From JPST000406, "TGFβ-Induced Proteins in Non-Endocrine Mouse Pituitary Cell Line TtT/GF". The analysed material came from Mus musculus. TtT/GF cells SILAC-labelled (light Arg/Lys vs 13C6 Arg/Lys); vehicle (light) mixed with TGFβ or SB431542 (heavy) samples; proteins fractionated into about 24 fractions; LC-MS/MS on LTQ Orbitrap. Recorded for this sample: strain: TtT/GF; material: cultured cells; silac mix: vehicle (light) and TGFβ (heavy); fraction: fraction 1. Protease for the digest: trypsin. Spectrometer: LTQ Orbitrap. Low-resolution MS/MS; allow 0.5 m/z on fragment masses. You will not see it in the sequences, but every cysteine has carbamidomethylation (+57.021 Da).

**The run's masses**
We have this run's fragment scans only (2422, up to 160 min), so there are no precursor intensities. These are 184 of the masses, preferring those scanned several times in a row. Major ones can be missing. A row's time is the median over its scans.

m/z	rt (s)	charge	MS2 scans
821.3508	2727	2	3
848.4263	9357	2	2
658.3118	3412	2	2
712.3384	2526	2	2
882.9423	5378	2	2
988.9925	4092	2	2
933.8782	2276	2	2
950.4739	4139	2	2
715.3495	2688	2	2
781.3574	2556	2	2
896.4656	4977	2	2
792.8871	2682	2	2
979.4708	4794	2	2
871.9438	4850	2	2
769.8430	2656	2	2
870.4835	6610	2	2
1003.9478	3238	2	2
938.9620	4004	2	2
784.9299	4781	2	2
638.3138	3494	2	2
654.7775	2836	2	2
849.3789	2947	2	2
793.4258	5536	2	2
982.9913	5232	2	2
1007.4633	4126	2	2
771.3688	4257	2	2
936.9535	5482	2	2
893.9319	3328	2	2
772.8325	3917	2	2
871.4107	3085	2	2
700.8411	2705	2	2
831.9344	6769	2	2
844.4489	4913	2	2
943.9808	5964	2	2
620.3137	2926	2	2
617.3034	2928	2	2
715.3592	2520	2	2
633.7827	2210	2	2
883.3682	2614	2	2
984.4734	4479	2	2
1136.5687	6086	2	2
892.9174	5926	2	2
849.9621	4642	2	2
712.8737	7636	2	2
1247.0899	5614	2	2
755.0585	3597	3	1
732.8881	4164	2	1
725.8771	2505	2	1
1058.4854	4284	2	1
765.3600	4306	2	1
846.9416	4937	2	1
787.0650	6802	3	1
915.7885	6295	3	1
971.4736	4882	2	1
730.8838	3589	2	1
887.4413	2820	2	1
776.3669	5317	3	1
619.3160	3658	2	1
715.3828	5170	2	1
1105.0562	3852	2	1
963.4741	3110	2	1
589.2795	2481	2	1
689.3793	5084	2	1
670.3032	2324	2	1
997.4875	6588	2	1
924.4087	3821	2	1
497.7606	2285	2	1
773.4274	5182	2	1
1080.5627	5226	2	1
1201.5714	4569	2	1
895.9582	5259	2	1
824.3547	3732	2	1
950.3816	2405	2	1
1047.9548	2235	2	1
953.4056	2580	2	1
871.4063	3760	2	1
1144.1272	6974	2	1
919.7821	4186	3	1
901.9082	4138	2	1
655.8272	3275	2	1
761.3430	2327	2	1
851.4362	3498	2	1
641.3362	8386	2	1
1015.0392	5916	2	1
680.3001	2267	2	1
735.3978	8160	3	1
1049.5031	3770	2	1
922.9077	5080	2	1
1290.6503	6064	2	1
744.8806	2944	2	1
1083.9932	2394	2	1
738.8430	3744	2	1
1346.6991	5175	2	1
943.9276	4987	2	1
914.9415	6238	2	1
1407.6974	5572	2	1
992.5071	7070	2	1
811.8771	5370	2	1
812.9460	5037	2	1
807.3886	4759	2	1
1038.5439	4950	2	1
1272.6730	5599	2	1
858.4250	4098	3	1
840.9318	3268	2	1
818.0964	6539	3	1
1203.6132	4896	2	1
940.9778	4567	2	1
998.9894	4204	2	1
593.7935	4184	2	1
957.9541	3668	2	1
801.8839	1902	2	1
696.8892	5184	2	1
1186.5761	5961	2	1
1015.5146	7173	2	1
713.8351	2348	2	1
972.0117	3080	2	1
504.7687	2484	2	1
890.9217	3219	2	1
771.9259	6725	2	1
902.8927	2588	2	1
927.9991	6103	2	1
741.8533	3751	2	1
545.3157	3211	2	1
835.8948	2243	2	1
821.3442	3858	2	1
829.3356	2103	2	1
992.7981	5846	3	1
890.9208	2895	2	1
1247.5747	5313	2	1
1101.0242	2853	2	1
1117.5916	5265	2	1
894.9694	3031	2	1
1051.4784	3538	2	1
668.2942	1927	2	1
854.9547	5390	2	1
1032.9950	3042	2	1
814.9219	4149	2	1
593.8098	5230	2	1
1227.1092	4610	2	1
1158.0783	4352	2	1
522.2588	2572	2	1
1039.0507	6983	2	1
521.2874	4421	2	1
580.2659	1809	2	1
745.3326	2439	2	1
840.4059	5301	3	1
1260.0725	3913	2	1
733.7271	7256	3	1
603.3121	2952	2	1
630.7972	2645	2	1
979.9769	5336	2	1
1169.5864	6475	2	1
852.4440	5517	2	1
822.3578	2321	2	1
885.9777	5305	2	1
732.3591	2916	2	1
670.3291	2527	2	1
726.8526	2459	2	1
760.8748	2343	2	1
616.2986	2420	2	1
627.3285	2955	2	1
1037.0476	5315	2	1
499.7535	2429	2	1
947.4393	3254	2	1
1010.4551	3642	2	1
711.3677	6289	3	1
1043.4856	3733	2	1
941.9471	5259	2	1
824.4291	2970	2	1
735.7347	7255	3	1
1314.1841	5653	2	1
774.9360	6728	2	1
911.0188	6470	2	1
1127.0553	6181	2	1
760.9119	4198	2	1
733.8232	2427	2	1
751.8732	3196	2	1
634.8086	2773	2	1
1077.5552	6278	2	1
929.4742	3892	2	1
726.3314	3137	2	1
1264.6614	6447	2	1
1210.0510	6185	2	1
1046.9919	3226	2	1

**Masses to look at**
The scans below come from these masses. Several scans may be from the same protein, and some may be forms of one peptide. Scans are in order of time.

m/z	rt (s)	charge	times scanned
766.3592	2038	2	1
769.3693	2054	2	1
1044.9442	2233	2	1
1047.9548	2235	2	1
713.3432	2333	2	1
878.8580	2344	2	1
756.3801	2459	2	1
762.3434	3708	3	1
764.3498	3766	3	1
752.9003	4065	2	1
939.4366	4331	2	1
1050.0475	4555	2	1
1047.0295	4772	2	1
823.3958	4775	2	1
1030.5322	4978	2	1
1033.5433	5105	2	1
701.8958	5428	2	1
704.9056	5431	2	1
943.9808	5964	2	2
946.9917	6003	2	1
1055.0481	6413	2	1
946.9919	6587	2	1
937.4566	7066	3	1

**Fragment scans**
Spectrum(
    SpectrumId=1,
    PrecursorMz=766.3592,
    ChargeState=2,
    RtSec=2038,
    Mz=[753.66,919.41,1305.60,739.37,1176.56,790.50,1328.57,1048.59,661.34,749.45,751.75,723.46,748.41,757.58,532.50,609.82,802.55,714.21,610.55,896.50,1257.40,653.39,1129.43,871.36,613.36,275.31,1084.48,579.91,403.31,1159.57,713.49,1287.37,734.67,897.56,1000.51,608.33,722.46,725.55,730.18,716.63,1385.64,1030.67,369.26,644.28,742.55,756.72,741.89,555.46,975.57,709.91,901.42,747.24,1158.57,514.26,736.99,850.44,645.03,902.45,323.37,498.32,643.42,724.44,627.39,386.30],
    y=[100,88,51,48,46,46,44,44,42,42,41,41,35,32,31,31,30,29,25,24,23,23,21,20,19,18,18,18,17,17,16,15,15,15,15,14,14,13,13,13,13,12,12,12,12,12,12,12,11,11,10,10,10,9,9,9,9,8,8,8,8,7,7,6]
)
Assignment: ILEQEEEEEQAGK, probability 99%
Fragment annotation: y3 275.31; y4-NH3 386.30; y4 403.31; y5-H2O 514.26; y5 532.50; b5 613.36; y6-H2O 643.42; y6-NH3 or y11-H2O^2 644.28; y11^2 653.39; y6 661.34; y12^2 709.91; b6 742.55; precursor-H2O^2 757.58; y7 790.50; b7 871.36; y8-H2O 901.42; y8 919.41; b8 1000.51; y9 1048.59; b9 1129.43; y10-H2O 1158.57; y10-NH3 1159.57; y10 1176.56; b10 1257.40; y11 1305.60; b11 1328.57; b12 1385.64

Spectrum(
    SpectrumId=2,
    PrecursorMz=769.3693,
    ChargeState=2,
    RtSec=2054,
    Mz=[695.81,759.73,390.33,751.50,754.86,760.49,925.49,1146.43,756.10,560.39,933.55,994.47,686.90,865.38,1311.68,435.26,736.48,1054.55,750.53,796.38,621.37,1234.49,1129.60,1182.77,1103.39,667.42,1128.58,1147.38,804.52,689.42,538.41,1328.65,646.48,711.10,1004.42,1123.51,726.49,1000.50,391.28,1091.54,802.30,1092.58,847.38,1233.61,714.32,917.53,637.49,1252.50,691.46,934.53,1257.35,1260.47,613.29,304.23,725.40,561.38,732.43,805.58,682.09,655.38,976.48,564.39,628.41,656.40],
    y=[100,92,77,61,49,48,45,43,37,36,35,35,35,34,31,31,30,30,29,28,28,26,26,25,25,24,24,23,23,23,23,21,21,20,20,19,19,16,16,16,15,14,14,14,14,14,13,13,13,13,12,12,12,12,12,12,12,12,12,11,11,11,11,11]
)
Relative to scan 1, the neutral mass is about 6.02 Da heavier. Recurring here: that scan's b5, b8, b9 and b11. Moved by the same mass: scan 1's y5 to 538.41, y6 to 667.42, y7 to 796.38, y8 to 925.49, y9 to 1054.55.
Assignment: ILEQEEEEEQAGK[+6.0201], probability 99%
Fragment annotation: y5 538.41; b5 613.29; y6 667.42; b6-NH3 725.40; y7 796.38; y8 925.49; b8 1000.50; y9 1054.55; b9 1129.60; y11 1311.68; b11 1328.65

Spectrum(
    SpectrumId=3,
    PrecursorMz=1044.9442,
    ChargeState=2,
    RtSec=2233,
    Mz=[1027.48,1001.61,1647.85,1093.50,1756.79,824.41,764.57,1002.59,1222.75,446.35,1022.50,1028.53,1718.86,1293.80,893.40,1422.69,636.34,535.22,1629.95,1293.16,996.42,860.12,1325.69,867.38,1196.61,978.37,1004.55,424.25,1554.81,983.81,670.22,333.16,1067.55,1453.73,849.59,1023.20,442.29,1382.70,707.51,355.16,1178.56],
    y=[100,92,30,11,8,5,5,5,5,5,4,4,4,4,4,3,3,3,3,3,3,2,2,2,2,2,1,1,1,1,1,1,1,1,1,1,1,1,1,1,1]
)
Assignment: GPSEAPQEAEAEEGATSDGEK, probability 99%
Fragment annotation: y3 333.16; b5-H2O 424.25; b5 442.29; y5 535.22; y6 636.34; y8 764.57; y16^2 824.41; y17^2 860.12; b9 867.38; y9 893.40; b10 996.42; y10 1022.50; b11 1067.55; y11 1093.50; b12-H2O 1178.56; b12 1196.61; y12 1222.75; y13 1293.80; b13 1325.69; b14 1382.70; y14 1422.69; b15 1453.73; b16 1554.81; y16-H2O 1629.95; y16 1647.85; y17 1718.86; b18 1756.79

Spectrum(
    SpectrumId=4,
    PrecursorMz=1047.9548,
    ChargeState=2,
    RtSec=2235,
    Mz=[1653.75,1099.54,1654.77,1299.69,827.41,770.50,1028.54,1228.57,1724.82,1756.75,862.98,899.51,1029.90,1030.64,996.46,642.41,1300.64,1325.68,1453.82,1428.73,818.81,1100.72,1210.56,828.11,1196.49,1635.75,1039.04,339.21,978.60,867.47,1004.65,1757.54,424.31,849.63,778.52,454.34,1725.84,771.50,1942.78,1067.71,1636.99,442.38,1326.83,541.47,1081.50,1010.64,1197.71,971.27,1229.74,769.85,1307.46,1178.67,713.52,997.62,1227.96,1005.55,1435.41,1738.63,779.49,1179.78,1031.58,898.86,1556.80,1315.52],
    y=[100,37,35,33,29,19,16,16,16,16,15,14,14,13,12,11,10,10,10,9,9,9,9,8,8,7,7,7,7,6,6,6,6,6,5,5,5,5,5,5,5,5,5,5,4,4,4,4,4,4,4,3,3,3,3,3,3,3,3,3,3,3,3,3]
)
Against scan 3, this peptide measures about 6.02 Da heavier. Recurring here: that scan's b5, b9, b10, b11, b12, b13, b15 and b18. Moved by the same mass: that scan's y3 to 339.21, y6 to 642.41, y8 to 770.50, y9 to 899.51, y10 to 1028.54.
Assignment: GPSEAPQEAEAEEGATSDGEK[+6.0201], probability 99%
Fragment annotation: y3 339.21; b5-H2O 424.31; b5 442.38; y4 454.34; y6 642.41; y7 713.52; y8 770.50; y8+i 771.50; b8-H2O 778.52; y16^2 827.41; y17^2 862.98; b9 867.47; y9 899.51; b10-H2O 978.60; b10 996.46; b10+i 997.62; y10 1028.54; precursor-H2O^2 1039.04; b11 1067.71; y11-H2O 1081.50; y11 1099.54; y11+i 1100.72; b12-H2O 1178.67; b12-H2O+i 1179.78; b12 1196.49; y12-H2O 1210.56; y12 1228.57; y12+i 1229.74; y13 1299.69; y13+i 1300.64; b13 1325.68; b13+i 1326.83; y14 1428.73; b15 1453.82; y15 1556.80; y16-H2O 1635.75; y16 1653.75; y16+i 1654.77; y17 1724.82; y17+i 1725.84; b18 1756.75; b20 1942.78

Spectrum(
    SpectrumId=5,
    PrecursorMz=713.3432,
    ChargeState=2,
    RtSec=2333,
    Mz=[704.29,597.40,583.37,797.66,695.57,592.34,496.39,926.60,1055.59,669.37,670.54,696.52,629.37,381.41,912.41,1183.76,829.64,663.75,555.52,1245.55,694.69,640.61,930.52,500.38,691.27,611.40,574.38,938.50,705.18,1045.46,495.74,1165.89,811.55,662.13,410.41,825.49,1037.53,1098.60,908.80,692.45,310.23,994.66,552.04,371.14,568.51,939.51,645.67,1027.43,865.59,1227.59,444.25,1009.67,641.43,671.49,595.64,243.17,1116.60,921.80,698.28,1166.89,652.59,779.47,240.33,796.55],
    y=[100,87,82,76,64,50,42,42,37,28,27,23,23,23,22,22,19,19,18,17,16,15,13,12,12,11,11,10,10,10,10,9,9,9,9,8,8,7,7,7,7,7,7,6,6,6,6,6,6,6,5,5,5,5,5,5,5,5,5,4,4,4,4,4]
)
Assignment: LEQEESLTDAER[+6.0201], probability 99%
Fragment annotation: b2 243.17; y2 310.23; y3 381.41; y4 496.39; b4 500.38; y10-H2O^2 583.37; y10^2 592.34; y5 597.40; b5-H2O 611.40; b5 629.37; precursor-H2O^2 704.29; y7-H2O 779.47; y7 797.66; b7-H2O 811.55; b7 829.64; y8 926.60; b8 930.52; y9-H2O 1037.53; b9 1045.46; y9 1055.59; b10-H2O 1098.60; b10 1116.60; y10 1183.76; b11-H2O 1227.59; b11 1245.55

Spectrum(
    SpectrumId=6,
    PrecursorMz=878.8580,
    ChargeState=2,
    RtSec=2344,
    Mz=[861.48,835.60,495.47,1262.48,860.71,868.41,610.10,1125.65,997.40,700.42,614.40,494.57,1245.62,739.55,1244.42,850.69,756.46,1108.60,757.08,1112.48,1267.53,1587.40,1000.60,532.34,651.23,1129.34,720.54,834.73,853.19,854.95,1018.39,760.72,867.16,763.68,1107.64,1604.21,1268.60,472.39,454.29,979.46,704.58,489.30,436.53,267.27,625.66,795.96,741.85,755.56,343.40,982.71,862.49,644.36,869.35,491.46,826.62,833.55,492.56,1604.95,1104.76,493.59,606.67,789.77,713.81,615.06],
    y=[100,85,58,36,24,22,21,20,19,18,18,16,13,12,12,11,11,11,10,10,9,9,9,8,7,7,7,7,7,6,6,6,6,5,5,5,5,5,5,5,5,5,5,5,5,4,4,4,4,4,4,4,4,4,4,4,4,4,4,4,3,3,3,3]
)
Assignment: EDLNCQEEEDPMNK[+6.0201], probability 99%
Fragment annotation: y2 267.27; b4-H2O 454.29; b4 472.39; y4 495.47; y5 610.10; b5-H2O 614.40; b5-NH3 615.06; y11^2 700.42; y6 739.55; y12^2 757.08; y7 868.41; y7+i 869.35; y8-H2O 979.46; y8 997.40; b8 1018.39; y9-H2O 1107.64; y9-NH3 1108.60; y9 1125.65; b9-H2O 1129.34; b10-H2O 1244.42; b10-NH3 1245.62; b10 1262.48; y10-H2O 1267.53; b13-NH3 1587.40

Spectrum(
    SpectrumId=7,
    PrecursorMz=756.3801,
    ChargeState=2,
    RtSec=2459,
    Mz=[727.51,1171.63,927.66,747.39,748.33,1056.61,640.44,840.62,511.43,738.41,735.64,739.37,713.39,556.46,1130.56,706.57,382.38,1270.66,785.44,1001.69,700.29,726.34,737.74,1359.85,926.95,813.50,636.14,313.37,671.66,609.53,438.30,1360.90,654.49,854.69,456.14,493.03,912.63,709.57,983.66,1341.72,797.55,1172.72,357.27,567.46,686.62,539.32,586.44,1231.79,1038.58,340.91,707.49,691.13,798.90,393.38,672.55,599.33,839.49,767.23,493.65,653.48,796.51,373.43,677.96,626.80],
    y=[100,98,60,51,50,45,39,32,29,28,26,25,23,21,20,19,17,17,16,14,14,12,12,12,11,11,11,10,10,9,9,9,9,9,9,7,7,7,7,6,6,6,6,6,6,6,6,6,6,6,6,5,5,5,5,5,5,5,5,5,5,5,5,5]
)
Assignment: LGAVDESLSEETQK[+6.0201], probability 99%
Fragment annotation: a4 313.37; y3 382.38; b5-H2O 438.30; y4 511.43; b6-H2O 567.46; y10^2 586.44; y11^2 636.14; y5 640.44; b7-H2O 654.49; y12^2 671.66; y13^2 700.29; y6-H2O 709.57; y6 727.51; precursor-H2O^2 747.39; b8 785.44; y7 840.62; y8 927.66; b10-H2O 983.66; b10 1001.69; y9-H2O 1038.58; y9 1056.61; b11 1130.56; y10 1171.63; y10+i 1172.72; b12 1231.79; y11 1270.66; b13 1359.85; b13+i 1360.90

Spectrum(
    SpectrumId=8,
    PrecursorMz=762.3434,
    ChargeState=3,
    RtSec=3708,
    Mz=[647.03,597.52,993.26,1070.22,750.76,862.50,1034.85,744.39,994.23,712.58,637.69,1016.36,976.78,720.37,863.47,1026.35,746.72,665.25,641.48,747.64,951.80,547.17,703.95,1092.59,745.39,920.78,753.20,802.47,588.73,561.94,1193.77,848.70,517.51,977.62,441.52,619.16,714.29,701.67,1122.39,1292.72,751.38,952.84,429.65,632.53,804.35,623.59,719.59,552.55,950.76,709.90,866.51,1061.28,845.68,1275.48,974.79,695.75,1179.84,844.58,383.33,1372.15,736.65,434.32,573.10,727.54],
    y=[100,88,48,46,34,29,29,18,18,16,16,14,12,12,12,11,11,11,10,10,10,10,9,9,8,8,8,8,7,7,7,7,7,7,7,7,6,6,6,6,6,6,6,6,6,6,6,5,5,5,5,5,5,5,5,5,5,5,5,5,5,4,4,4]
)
Assignment: QFYDQALQQAVMDDDANNAK, probability 99%
Fragment annotation: y5 517.51; y10^2 547.17; b10^2 597.52; y6 632.53; b5-NH3 665.25; b12^2 712.58; b6 753.20; y15^2 802.47; y8 862.50; y8+i 863.47; b16^2 920.78; y9 993.26; y9+i 994.23; b18^2 1034.85; b19^2 1070.22; y10 1092.59; b10 1193.77; b11 1292.72

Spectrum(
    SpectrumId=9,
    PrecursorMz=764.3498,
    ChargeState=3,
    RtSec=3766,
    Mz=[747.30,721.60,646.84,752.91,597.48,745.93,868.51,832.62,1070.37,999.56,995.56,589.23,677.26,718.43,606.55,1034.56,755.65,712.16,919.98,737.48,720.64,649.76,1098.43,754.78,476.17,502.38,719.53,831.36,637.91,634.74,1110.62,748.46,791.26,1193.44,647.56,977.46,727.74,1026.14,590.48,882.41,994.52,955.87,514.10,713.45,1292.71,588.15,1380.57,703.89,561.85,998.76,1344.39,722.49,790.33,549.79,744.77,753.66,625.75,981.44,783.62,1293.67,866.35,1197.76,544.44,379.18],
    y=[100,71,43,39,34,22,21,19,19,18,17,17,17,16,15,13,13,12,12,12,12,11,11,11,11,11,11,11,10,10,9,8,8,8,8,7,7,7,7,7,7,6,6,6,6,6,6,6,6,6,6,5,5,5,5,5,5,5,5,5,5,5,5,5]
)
Relative to scan 8, this peptide measures about 6.02 Da heavier. Shared peaks include that scan's b10, b10^2, b11, b12^2, b18^2 and b19^2. Moved by the same mass, divided by the ion's charge: scan 8's y8 to 868.51, y10 to 1098.43, y10^2 to 549.79.
Assignment: QFYDQALQQAVMDDDANNAK[+6.0201], probability 90%
Fragment annotation: y10^2 549.79; b10^2 597.48; b11-H2O^2 637.91; b11^2 646.84; y12^2 649.76; b12^2 712.16; y13^2 713.45; y7 or b6 752.91; b7 866.35; y8 868.51; y9-H2O 981.44; b8 994.52; y9 or y18-H2O^2 999.56; b18^2 1034.56; b19^2 1070.37; y10 1098.43; b10 1193.44; b11 1292.71; b11+i 1293.67

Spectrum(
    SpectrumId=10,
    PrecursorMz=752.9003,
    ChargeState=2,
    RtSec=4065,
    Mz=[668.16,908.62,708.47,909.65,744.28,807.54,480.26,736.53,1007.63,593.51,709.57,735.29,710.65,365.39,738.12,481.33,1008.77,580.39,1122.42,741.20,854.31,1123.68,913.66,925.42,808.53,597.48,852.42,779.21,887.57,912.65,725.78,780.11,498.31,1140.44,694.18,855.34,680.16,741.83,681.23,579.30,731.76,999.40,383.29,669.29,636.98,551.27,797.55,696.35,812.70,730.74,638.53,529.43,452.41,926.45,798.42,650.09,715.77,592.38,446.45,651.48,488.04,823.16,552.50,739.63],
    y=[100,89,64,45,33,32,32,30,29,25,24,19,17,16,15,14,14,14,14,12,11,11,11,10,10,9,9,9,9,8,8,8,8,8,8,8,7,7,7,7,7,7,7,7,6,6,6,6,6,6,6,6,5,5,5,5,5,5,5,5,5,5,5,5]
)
Assignment: LGPDDVTVDIDAIR[+6.0201], probability 99%
Fragment annotation: y3 365.39; b4 383.29; y4 480.26; b5 498.31; b6-H2O 579.30; y5 593.51; b6 597.48; y12^2 668.16; y6 708.47; y6+i 709.57; precursor-H2O^2 744.28; b8 797.55; y7 807.54; y7+i 808.53; y8 908.62; y8+i 909.65; b9 912.65; y9 1007.63; y9+i 1008.77; b11 1140.44

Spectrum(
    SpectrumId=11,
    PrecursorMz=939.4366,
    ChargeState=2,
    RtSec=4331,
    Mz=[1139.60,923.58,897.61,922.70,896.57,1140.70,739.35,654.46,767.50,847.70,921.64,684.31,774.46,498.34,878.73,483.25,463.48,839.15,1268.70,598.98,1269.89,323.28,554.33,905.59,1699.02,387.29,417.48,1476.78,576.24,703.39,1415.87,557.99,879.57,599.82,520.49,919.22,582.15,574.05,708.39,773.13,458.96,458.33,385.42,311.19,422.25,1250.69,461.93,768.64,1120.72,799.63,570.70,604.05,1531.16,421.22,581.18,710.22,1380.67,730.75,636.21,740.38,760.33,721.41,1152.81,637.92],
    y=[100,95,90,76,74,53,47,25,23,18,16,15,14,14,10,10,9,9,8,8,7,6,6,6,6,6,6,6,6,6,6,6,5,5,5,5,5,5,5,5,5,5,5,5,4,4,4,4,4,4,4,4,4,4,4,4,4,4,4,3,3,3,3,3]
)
Assignment: ALYDFEPENDGELGFR[+6.0201], probability 99%
Fragment annotation: y2-NH3 311.19; y3 385.42; b4 463.48; y4 498.34; y6 684.31; y12^2 708.39; b6-H2O 721.41; b6 739.35; b6+i 740.38; y7 799.63; y14^2 847.70; y10 1139.60; y10+i 1140.70; y11-H2O 1250.69; y11 1268.70; y11+i 1269.89; b12 1380.67; y12 1415.87; b13-NH3 1476.78

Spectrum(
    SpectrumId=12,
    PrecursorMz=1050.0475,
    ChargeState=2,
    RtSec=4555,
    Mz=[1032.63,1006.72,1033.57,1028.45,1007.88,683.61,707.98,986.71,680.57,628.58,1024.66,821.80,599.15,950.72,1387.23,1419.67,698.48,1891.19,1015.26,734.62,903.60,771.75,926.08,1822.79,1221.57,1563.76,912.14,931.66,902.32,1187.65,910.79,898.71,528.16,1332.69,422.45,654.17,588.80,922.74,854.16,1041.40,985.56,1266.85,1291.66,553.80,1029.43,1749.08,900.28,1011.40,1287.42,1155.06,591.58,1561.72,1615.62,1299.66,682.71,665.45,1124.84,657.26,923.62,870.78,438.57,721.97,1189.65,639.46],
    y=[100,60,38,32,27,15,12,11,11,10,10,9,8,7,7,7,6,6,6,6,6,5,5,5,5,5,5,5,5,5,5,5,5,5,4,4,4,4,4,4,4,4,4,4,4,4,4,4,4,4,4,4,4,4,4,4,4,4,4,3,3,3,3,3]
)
Assignment: not identified

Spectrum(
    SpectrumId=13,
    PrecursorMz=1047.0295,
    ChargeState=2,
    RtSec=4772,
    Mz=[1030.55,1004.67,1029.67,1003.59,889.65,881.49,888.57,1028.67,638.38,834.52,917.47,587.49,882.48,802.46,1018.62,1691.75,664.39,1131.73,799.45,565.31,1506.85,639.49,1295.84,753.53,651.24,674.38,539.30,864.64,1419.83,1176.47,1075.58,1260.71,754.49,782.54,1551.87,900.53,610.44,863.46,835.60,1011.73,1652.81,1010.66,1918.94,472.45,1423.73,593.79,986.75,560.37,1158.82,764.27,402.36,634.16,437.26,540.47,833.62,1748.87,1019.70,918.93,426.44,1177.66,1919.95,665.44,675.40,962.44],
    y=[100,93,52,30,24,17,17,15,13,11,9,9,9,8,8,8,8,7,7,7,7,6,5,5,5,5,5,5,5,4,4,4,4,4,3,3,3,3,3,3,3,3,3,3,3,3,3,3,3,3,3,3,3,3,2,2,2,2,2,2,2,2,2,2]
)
Assignment: DLLVTGAYEITDQSGGAGGLR, probability 90%
Fragment annotation: y4 402.36; y7 587.49; y8 674.38; y8+i 675.40; y9 802.46; b8 833.62; y10-NH3 900.53; y10 917.47; b9 962.44; y11 1018.62; y11+i 1019.70; b10 1075.58; y12 1131.73; b11-H2O 1158.82; y13 1260.71; b13 1419.83; y14 1423.73; b14 1506.85; y16 1551.87; y17 1652.81; b17 1691.75; b18 1748.87; b20 1918.94; b20+i 1919.95

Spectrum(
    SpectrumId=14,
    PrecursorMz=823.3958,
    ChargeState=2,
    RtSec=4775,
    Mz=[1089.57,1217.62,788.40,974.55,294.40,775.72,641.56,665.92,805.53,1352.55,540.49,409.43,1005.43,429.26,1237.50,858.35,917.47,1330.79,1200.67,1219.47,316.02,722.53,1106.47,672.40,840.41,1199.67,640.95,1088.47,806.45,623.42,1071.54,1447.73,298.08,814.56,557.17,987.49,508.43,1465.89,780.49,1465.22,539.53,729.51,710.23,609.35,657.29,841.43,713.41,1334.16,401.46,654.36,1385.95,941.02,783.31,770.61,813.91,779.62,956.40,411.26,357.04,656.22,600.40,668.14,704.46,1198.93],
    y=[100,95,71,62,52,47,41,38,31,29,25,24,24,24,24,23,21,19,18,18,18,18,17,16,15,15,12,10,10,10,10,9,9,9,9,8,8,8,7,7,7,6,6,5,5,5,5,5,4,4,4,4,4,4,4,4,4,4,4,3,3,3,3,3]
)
Assignment: DSLLQDGEFTMDLR[+6.0201], probability 99%
Fragment annotation: y2 294.40; b3-H2O 298.08; b3 316.02; a4 401.46; y3 409.43; b4-H2O 411.26; b4 429.26; y4 or b5-NH3 540.49; b5 557.17; y10-H2O^2 600.40; y10^2 609.35; y5-H2O 623.42; y5 641.56; b6-H2O 654.36; y11^2 665.92; b6 672.40; y12-H2O^2 713.41; y12^2 722.53; b7 729.51; y6-H2O 770.61; y6 788.40; precursor-H2O^2 814.56; b8-H2O 840.41; b8 858.35; y7 917.47; y8-H2O 956.40; y8 974.55; b9-H2O 987.49; b9 1005.43; y9-H2O 1071.54; b10-H2O 1088.47; y9 1089.57; b10 1106.47; y10-H2O 1199.67; y10-NH3 1200.67; y10 1217.62; b11-H2O 1219.47; b11 1237.50; y11 1330.79; b12 1352.55; b13-H2O 1447.73; b13 1465.89

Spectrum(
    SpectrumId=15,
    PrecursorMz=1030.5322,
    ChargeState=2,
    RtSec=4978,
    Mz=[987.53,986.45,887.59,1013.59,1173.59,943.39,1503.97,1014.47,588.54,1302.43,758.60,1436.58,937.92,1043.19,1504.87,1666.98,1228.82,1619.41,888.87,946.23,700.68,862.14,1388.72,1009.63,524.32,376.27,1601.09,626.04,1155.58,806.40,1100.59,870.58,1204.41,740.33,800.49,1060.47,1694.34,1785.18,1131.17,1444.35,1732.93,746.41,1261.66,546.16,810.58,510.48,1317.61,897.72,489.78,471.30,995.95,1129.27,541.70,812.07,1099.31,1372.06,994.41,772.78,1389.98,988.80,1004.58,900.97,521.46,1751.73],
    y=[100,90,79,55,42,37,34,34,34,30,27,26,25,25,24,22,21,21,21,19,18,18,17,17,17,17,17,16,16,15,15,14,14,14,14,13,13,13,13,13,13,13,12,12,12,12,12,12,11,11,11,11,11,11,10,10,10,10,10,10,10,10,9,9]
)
Assignment: LGGTIDDCELVEGLVLTQK, probability 99%
Fragment annotation: y3 376.27; y4-H2O 471.30; y5 588.54; y7 758.60; y8-NH3 870.58; y8 887.59; b9-H2O 943.39; y9 986.45; b11-H2O 1155.58; b11 1173.59; y11 1228.82; b12 1302.43; y12 1388.72; y13 1503.97; y13+i 1504.87; b16-H2O 1666.98

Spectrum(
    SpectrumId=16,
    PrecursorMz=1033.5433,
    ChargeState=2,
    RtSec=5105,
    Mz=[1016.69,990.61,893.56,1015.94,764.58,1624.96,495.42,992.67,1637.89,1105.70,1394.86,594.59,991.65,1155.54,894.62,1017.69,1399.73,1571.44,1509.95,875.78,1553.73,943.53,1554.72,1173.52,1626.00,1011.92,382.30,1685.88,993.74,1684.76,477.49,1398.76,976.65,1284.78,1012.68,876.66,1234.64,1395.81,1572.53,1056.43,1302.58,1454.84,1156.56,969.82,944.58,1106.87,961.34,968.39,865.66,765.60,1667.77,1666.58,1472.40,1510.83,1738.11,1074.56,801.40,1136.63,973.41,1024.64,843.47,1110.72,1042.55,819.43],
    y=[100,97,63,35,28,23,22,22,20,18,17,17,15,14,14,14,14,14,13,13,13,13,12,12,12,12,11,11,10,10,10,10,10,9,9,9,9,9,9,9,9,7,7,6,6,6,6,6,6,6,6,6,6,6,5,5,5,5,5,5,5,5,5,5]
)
Relative to scan 15, this peptide measures about 6.02 Da heavier. Shared peaks include scan 15's b11 and b12. Moved by the same mass: scan 15's y3 to 382.30, y5 to 594.59, y7 to 764.58, y8 to 893.56, y9 to 992.67.
Assignment: LGGTIDDCELVEGLVLTQK[+6.0201], probability 99%
Fragment annotation: y3 382.30; y4-H2O 477.49; y4 495.42; y5 594.59; y7 764.58; y7+i 765.60; y8 893.56; y8+i 894.62; b9-H2O 943.53; b9-H2O+i 944.58; b9 961.34; y9 992.67; y9+i 993.74; precursor-H2O^2 1024.64; b10-H2O 1056.43; b10 1074.56; y10 1105.70; y10+i 1106.87; b11-H2O 1155.54; b11-H2O+i 1156.56; b11 1173.52; y11 1234.64; b12-H2O 1284.78; b12 1302.58; y12 1394.86; y12+i 1395.81; b14-H2O 1454.84; y13 1509.95; y13+i 1510.83; b15-H2O 1553.73; b15-H2O+i 1554.72; y14 1624.96; y14+i 1626.00; b16 1684.76; b16+i 1685.88; y15 1738.11

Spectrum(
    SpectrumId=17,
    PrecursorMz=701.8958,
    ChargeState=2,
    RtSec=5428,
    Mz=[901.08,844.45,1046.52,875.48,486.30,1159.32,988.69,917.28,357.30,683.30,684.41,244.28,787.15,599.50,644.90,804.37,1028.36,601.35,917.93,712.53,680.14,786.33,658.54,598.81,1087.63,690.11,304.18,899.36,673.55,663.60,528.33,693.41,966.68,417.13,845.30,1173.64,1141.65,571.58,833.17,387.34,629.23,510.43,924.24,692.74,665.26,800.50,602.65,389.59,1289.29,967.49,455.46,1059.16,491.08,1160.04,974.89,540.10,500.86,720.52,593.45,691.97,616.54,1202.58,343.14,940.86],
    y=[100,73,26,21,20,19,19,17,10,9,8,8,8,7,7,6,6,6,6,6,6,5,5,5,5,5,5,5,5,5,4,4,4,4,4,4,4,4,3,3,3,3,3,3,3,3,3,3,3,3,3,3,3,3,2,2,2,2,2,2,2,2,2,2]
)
Assignment: EDAVLYLLEIPK, probability 99%
Fragment annotation: y2 244.28; y3 357.30; y4 486.30; b5 528.33; y5 599.50; y6 712.53; b7-H2O 786.33; b7 804.37; y7 875.48; b8-H2O 899.36; b8 917.28; y8 988.69; b9 1046.52; y9 1087.63

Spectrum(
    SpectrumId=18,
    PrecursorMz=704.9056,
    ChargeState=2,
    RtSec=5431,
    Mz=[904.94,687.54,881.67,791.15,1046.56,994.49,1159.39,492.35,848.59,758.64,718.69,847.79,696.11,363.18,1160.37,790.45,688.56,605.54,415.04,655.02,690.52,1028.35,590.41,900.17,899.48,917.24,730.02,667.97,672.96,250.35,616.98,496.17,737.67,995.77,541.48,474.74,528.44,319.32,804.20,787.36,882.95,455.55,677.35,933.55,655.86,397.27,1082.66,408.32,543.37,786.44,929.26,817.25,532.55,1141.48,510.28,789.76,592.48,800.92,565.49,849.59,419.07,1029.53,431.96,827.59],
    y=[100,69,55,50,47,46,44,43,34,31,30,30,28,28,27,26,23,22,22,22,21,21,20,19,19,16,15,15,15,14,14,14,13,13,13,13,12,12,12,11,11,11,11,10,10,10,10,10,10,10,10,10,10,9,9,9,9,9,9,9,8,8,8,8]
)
Relative to scan 17, this peptide measures about 6.02 Da heavier. Recurring here: scan 17's b5 and b9. Shifted by that mass: that scan's y2 to 250.35, y3 to 363.18, y4 to 492.35, y5 to 605.54, y6 to 718.69.
Assignment: EDAVLYLLEIPK[+6.0201], probability 99%
Fragment annotation: y2 250.35; y3 363.18; b4-H2O 397.27; b4 415.04; y4 492.35; b5-H2O 510.28; b5 528.44; y5 605.54; precursor-H2O^2 696.11; y6 718.69; b7-H2O 786.44; y7 881.67; b8-H2O 899.48; y8 994.49; b9 1046.56

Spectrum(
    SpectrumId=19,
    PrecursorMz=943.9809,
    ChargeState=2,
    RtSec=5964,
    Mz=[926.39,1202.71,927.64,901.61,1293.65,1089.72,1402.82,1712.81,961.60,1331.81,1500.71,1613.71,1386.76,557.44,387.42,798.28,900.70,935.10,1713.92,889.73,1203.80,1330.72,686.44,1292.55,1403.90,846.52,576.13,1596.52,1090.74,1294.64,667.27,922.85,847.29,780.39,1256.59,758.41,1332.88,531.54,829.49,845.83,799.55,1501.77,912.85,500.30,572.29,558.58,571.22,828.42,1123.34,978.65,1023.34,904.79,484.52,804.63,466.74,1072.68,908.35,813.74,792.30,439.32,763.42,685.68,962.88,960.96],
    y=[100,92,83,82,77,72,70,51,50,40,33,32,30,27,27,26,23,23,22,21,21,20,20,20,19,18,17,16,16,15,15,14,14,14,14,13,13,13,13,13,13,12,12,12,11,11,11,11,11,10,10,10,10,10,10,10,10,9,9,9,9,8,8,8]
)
Assignment: EELIAELQDCEGLIVR, probability 99%
Fragment annotation: y3 387.42; y4 500.30; y5 557.44; y5+i 558.58; b6-H2O 667.27; y6 686.44; y13^2 758.41; b7-H2O 780.39; b7 798.28; y7-H2O 828.42; y7-NH3 829.49; y7 846.52; b8 926.39; precursor-H2O^2 935.10; y8 961.60; y9-NH3 1072.68; y9 1089.72; y9+i 1090.74; y10 1202.71; y10+i 1203.80; b11 1330.72; y11 1331.81; y11+i 1332.88; y12 1402.82; y12+i 1403.90; b13 1500.71; b13+i 1501.77; b14 1613.71; b15 1712.81; b15+i 1713.92

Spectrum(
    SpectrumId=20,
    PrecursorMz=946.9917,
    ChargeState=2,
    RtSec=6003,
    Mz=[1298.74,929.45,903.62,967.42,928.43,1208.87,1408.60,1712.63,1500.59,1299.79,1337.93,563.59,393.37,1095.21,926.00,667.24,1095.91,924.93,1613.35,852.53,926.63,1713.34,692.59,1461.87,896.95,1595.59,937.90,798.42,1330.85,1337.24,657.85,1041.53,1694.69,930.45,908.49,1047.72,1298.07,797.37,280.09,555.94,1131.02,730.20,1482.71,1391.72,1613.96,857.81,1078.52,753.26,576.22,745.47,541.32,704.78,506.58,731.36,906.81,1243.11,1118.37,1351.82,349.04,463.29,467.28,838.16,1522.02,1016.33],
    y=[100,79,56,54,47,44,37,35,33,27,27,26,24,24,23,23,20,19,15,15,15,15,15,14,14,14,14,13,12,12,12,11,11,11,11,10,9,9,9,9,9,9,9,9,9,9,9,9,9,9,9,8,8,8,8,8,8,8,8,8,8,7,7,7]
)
Against scan 19, this peptide measures about 6.02 Da heavier. Recurring here: that scan's b7, b8, b11, b13, b14 and b15. Shifted by that mass: scan 19's y3 to 393.37, y4 to 506.58, y5 to 563.59, y6 to 692.59, y7 to 852.53.
Assignment: EELIAELQDCEGLIVR[+6.0201], probability 99%
Fragment annotation: y2 280.09; y3 393.37; b4-H2O 467.28; y4 506.58; y5 563.59; b6-H2O 667.24; y6 692.59; b7 798.42; y7 852.53; b8-H2O 908.49; b8 926.63; precursor-H2O^2 937.90; y8 967.42; b9 1041.53; y9-NH3 1078.52; y10 1208.87; b11 1330.85; y11 1337.93; y12-NH3 1391.72; y12 1408.60; b13-H2O 1482.71; b13 1500.59; y13 1522.02; b14 1613.96; b15 1712.63

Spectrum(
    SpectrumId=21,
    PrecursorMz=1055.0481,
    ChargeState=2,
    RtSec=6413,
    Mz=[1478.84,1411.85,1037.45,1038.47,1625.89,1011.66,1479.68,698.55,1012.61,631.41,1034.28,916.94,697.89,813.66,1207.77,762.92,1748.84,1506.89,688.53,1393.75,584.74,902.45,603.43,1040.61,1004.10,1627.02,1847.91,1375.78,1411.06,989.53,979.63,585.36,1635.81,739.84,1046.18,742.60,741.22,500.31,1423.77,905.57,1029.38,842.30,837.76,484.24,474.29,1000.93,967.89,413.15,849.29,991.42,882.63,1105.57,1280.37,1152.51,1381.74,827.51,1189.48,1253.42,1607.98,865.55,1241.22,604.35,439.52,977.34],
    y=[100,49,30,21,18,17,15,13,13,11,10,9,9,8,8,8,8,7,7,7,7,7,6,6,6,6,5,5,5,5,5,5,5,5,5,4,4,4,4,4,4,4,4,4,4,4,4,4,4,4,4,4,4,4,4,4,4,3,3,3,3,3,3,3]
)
Assignment: ADILAFPSSGFTDLAEIVSR, probability 98%
Fragment annotation: b4 413.15; y4 474.29; b5 484.24; y5-H2O 585.36; b6 631.41; y15^2 813.66; y17^2 905.57; precursor-H2O^2 1046.18; y11 or b12 1207.77; y13 1381.74; y14 1478.84; y14+i 1479.68; b15 1506.89; y15 1625.89; y15+i 1627.02; b16 1635.81; b17 1748.84; b18 1847.91

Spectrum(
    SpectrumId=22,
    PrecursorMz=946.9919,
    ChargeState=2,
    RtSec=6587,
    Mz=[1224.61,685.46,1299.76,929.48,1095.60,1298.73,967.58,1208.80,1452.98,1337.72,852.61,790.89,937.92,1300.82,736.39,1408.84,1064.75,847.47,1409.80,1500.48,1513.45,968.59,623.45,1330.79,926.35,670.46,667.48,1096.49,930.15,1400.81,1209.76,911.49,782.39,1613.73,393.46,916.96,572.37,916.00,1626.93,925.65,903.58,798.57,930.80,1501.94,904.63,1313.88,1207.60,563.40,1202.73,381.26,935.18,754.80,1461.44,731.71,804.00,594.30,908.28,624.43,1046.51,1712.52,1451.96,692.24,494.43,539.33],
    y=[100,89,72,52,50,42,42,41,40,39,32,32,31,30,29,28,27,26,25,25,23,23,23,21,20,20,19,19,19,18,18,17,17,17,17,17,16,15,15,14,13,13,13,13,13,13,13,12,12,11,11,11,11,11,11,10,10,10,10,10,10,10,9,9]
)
The same precursor as scan 20, but 10 min later. Shared peaks include that scan's b14, y3, y5, y7, y8, y10, y11 and y12.
Assignment: EELIAELQDCEGLIVR[+6.0201], probability 99%
Fragment annotation: y3 393.46; y5 563.40; b6-H2O 667.48; b6 685.46; b7 798.57; y7 852.61; precursor-H2O^2 937.92; y8 967.58; y8+i 968.59; y9 1095.60; y9+i 1096.49; y10 1208.80; y10+i 1209.76; b11 1330.79; y11 1337.72; y12 1408.84; y12+i 1409.80; b14 1613.73

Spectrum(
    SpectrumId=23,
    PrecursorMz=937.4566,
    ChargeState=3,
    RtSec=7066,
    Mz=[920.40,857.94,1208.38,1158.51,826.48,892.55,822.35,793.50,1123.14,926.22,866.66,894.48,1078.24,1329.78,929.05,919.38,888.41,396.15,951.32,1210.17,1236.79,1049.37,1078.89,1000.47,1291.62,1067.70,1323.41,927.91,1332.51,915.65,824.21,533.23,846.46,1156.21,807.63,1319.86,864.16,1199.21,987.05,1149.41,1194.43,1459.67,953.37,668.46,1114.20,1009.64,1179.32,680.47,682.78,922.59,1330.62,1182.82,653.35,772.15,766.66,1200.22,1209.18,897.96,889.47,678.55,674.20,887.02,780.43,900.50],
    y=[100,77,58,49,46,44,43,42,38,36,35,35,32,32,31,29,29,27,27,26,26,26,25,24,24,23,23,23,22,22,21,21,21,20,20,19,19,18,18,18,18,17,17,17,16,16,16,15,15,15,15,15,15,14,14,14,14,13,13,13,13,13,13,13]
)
Assignment: MQDQDEDATLTQLATAWVNLAVGGEK[+6.0201], probability 60%
Fragment annotation: y4 396.15; y8 793.50; b15-H2O^2 822.35; b16-H2O^2 857.94; b16^2 866.66; y9 892.55; b18-H2O^2 1000.47; b18^2 1009.64; b20-H2O^2 1114.20; b20^2 1123.14; b21^2 1158.51; b22-H2O^2 1199.21; b22^2 1208.38; b23^2 1236.79; b25^2 1329.78

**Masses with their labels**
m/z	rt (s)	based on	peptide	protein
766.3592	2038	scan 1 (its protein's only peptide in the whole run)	ILEQEEEEEQAGK	Srrt (rests on one peptide)
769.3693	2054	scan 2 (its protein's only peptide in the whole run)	ILEQEEEEEQAGK[+6.0201]	Srrt (rests on one peptide)
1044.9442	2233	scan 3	GPSEAPQEAEAEEGATSDGEK	Akap12
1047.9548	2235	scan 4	GPSEAPQEAEAEEGATSDGEK[+6.0201]	Akap12
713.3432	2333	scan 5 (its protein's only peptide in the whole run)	LEQEESLTDAER[+6.0201]	Tjap1 (rests on one peptide)
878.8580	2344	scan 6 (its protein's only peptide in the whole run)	EDLNCQEEEDPMNK[+6.0201]	Eif3g (rests on one peptide)
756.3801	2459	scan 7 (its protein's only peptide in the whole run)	LGAVDESLSEETQK[+6.0201]	Ero1a (rests on one peptide)
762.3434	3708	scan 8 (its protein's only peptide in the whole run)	QFYDQALQQAVMDDDANNAK	Cd81 (rests on one peptide)
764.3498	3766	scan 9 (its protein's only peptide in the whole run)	QFYDQALQQAVMDDDANNAK[+6.0201]	Cd81 (rests on one peptide)
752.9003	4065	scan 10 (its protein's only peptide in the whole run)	LGPDDVTVDIDAIR[+6.0201]	Ube3a (rests on one peptide)
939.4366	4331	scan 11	ALYDFEPENDGELGFR[+6.0201]	Sh3gl1
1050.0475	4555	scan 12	unassigned	-
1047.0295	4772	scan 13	DLLVTGAYEITDQSGGAGGLR	Tmed10
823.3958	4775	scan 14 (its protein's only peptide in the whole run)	DSLLQDGEFTMDLR[+6.0201]	Pfn1 (rests on one peptide)
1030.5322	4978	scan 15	LGGTIDDCELVEGLVLTQK	Cct4
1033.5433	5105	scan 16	LGGTIDDCELVEGLVLTQK[+6.0201]	Cct4
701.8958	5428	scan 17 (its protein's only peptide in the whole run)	EDAVLYLLEIPK	Tjp2 (rests on one peptide)
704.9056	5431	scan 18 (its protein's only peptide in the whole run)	EDAVLYLLEIPK[+6.0201]	Tjp2 (rests on one peptide)
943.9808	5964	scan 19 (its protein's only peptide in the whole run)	EELIAELQDCEGLIVR	Phgdh (rests on one peptide)
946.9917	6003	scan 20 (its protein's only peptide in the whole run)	EELIAELQDCEGLIVR[+6.0201]	Phgdh (rests on one peptide)
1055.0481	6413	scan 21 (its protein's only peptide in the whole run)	ADILAFPSSGFTDLAEIVSR	Pnpla6 (rests on one peptide)
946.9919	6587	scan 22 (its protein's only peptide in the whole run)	EELIAELQDCEGLIVR[+6.0201]	Phgdh (rests on one peptide)
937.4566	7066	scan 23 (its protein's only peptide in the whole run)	MQDQDEDATLTQLATAWVNLAVGGEK[+6.0201] (uncertain)	Cope, if the peptide is right (rests on one peptide)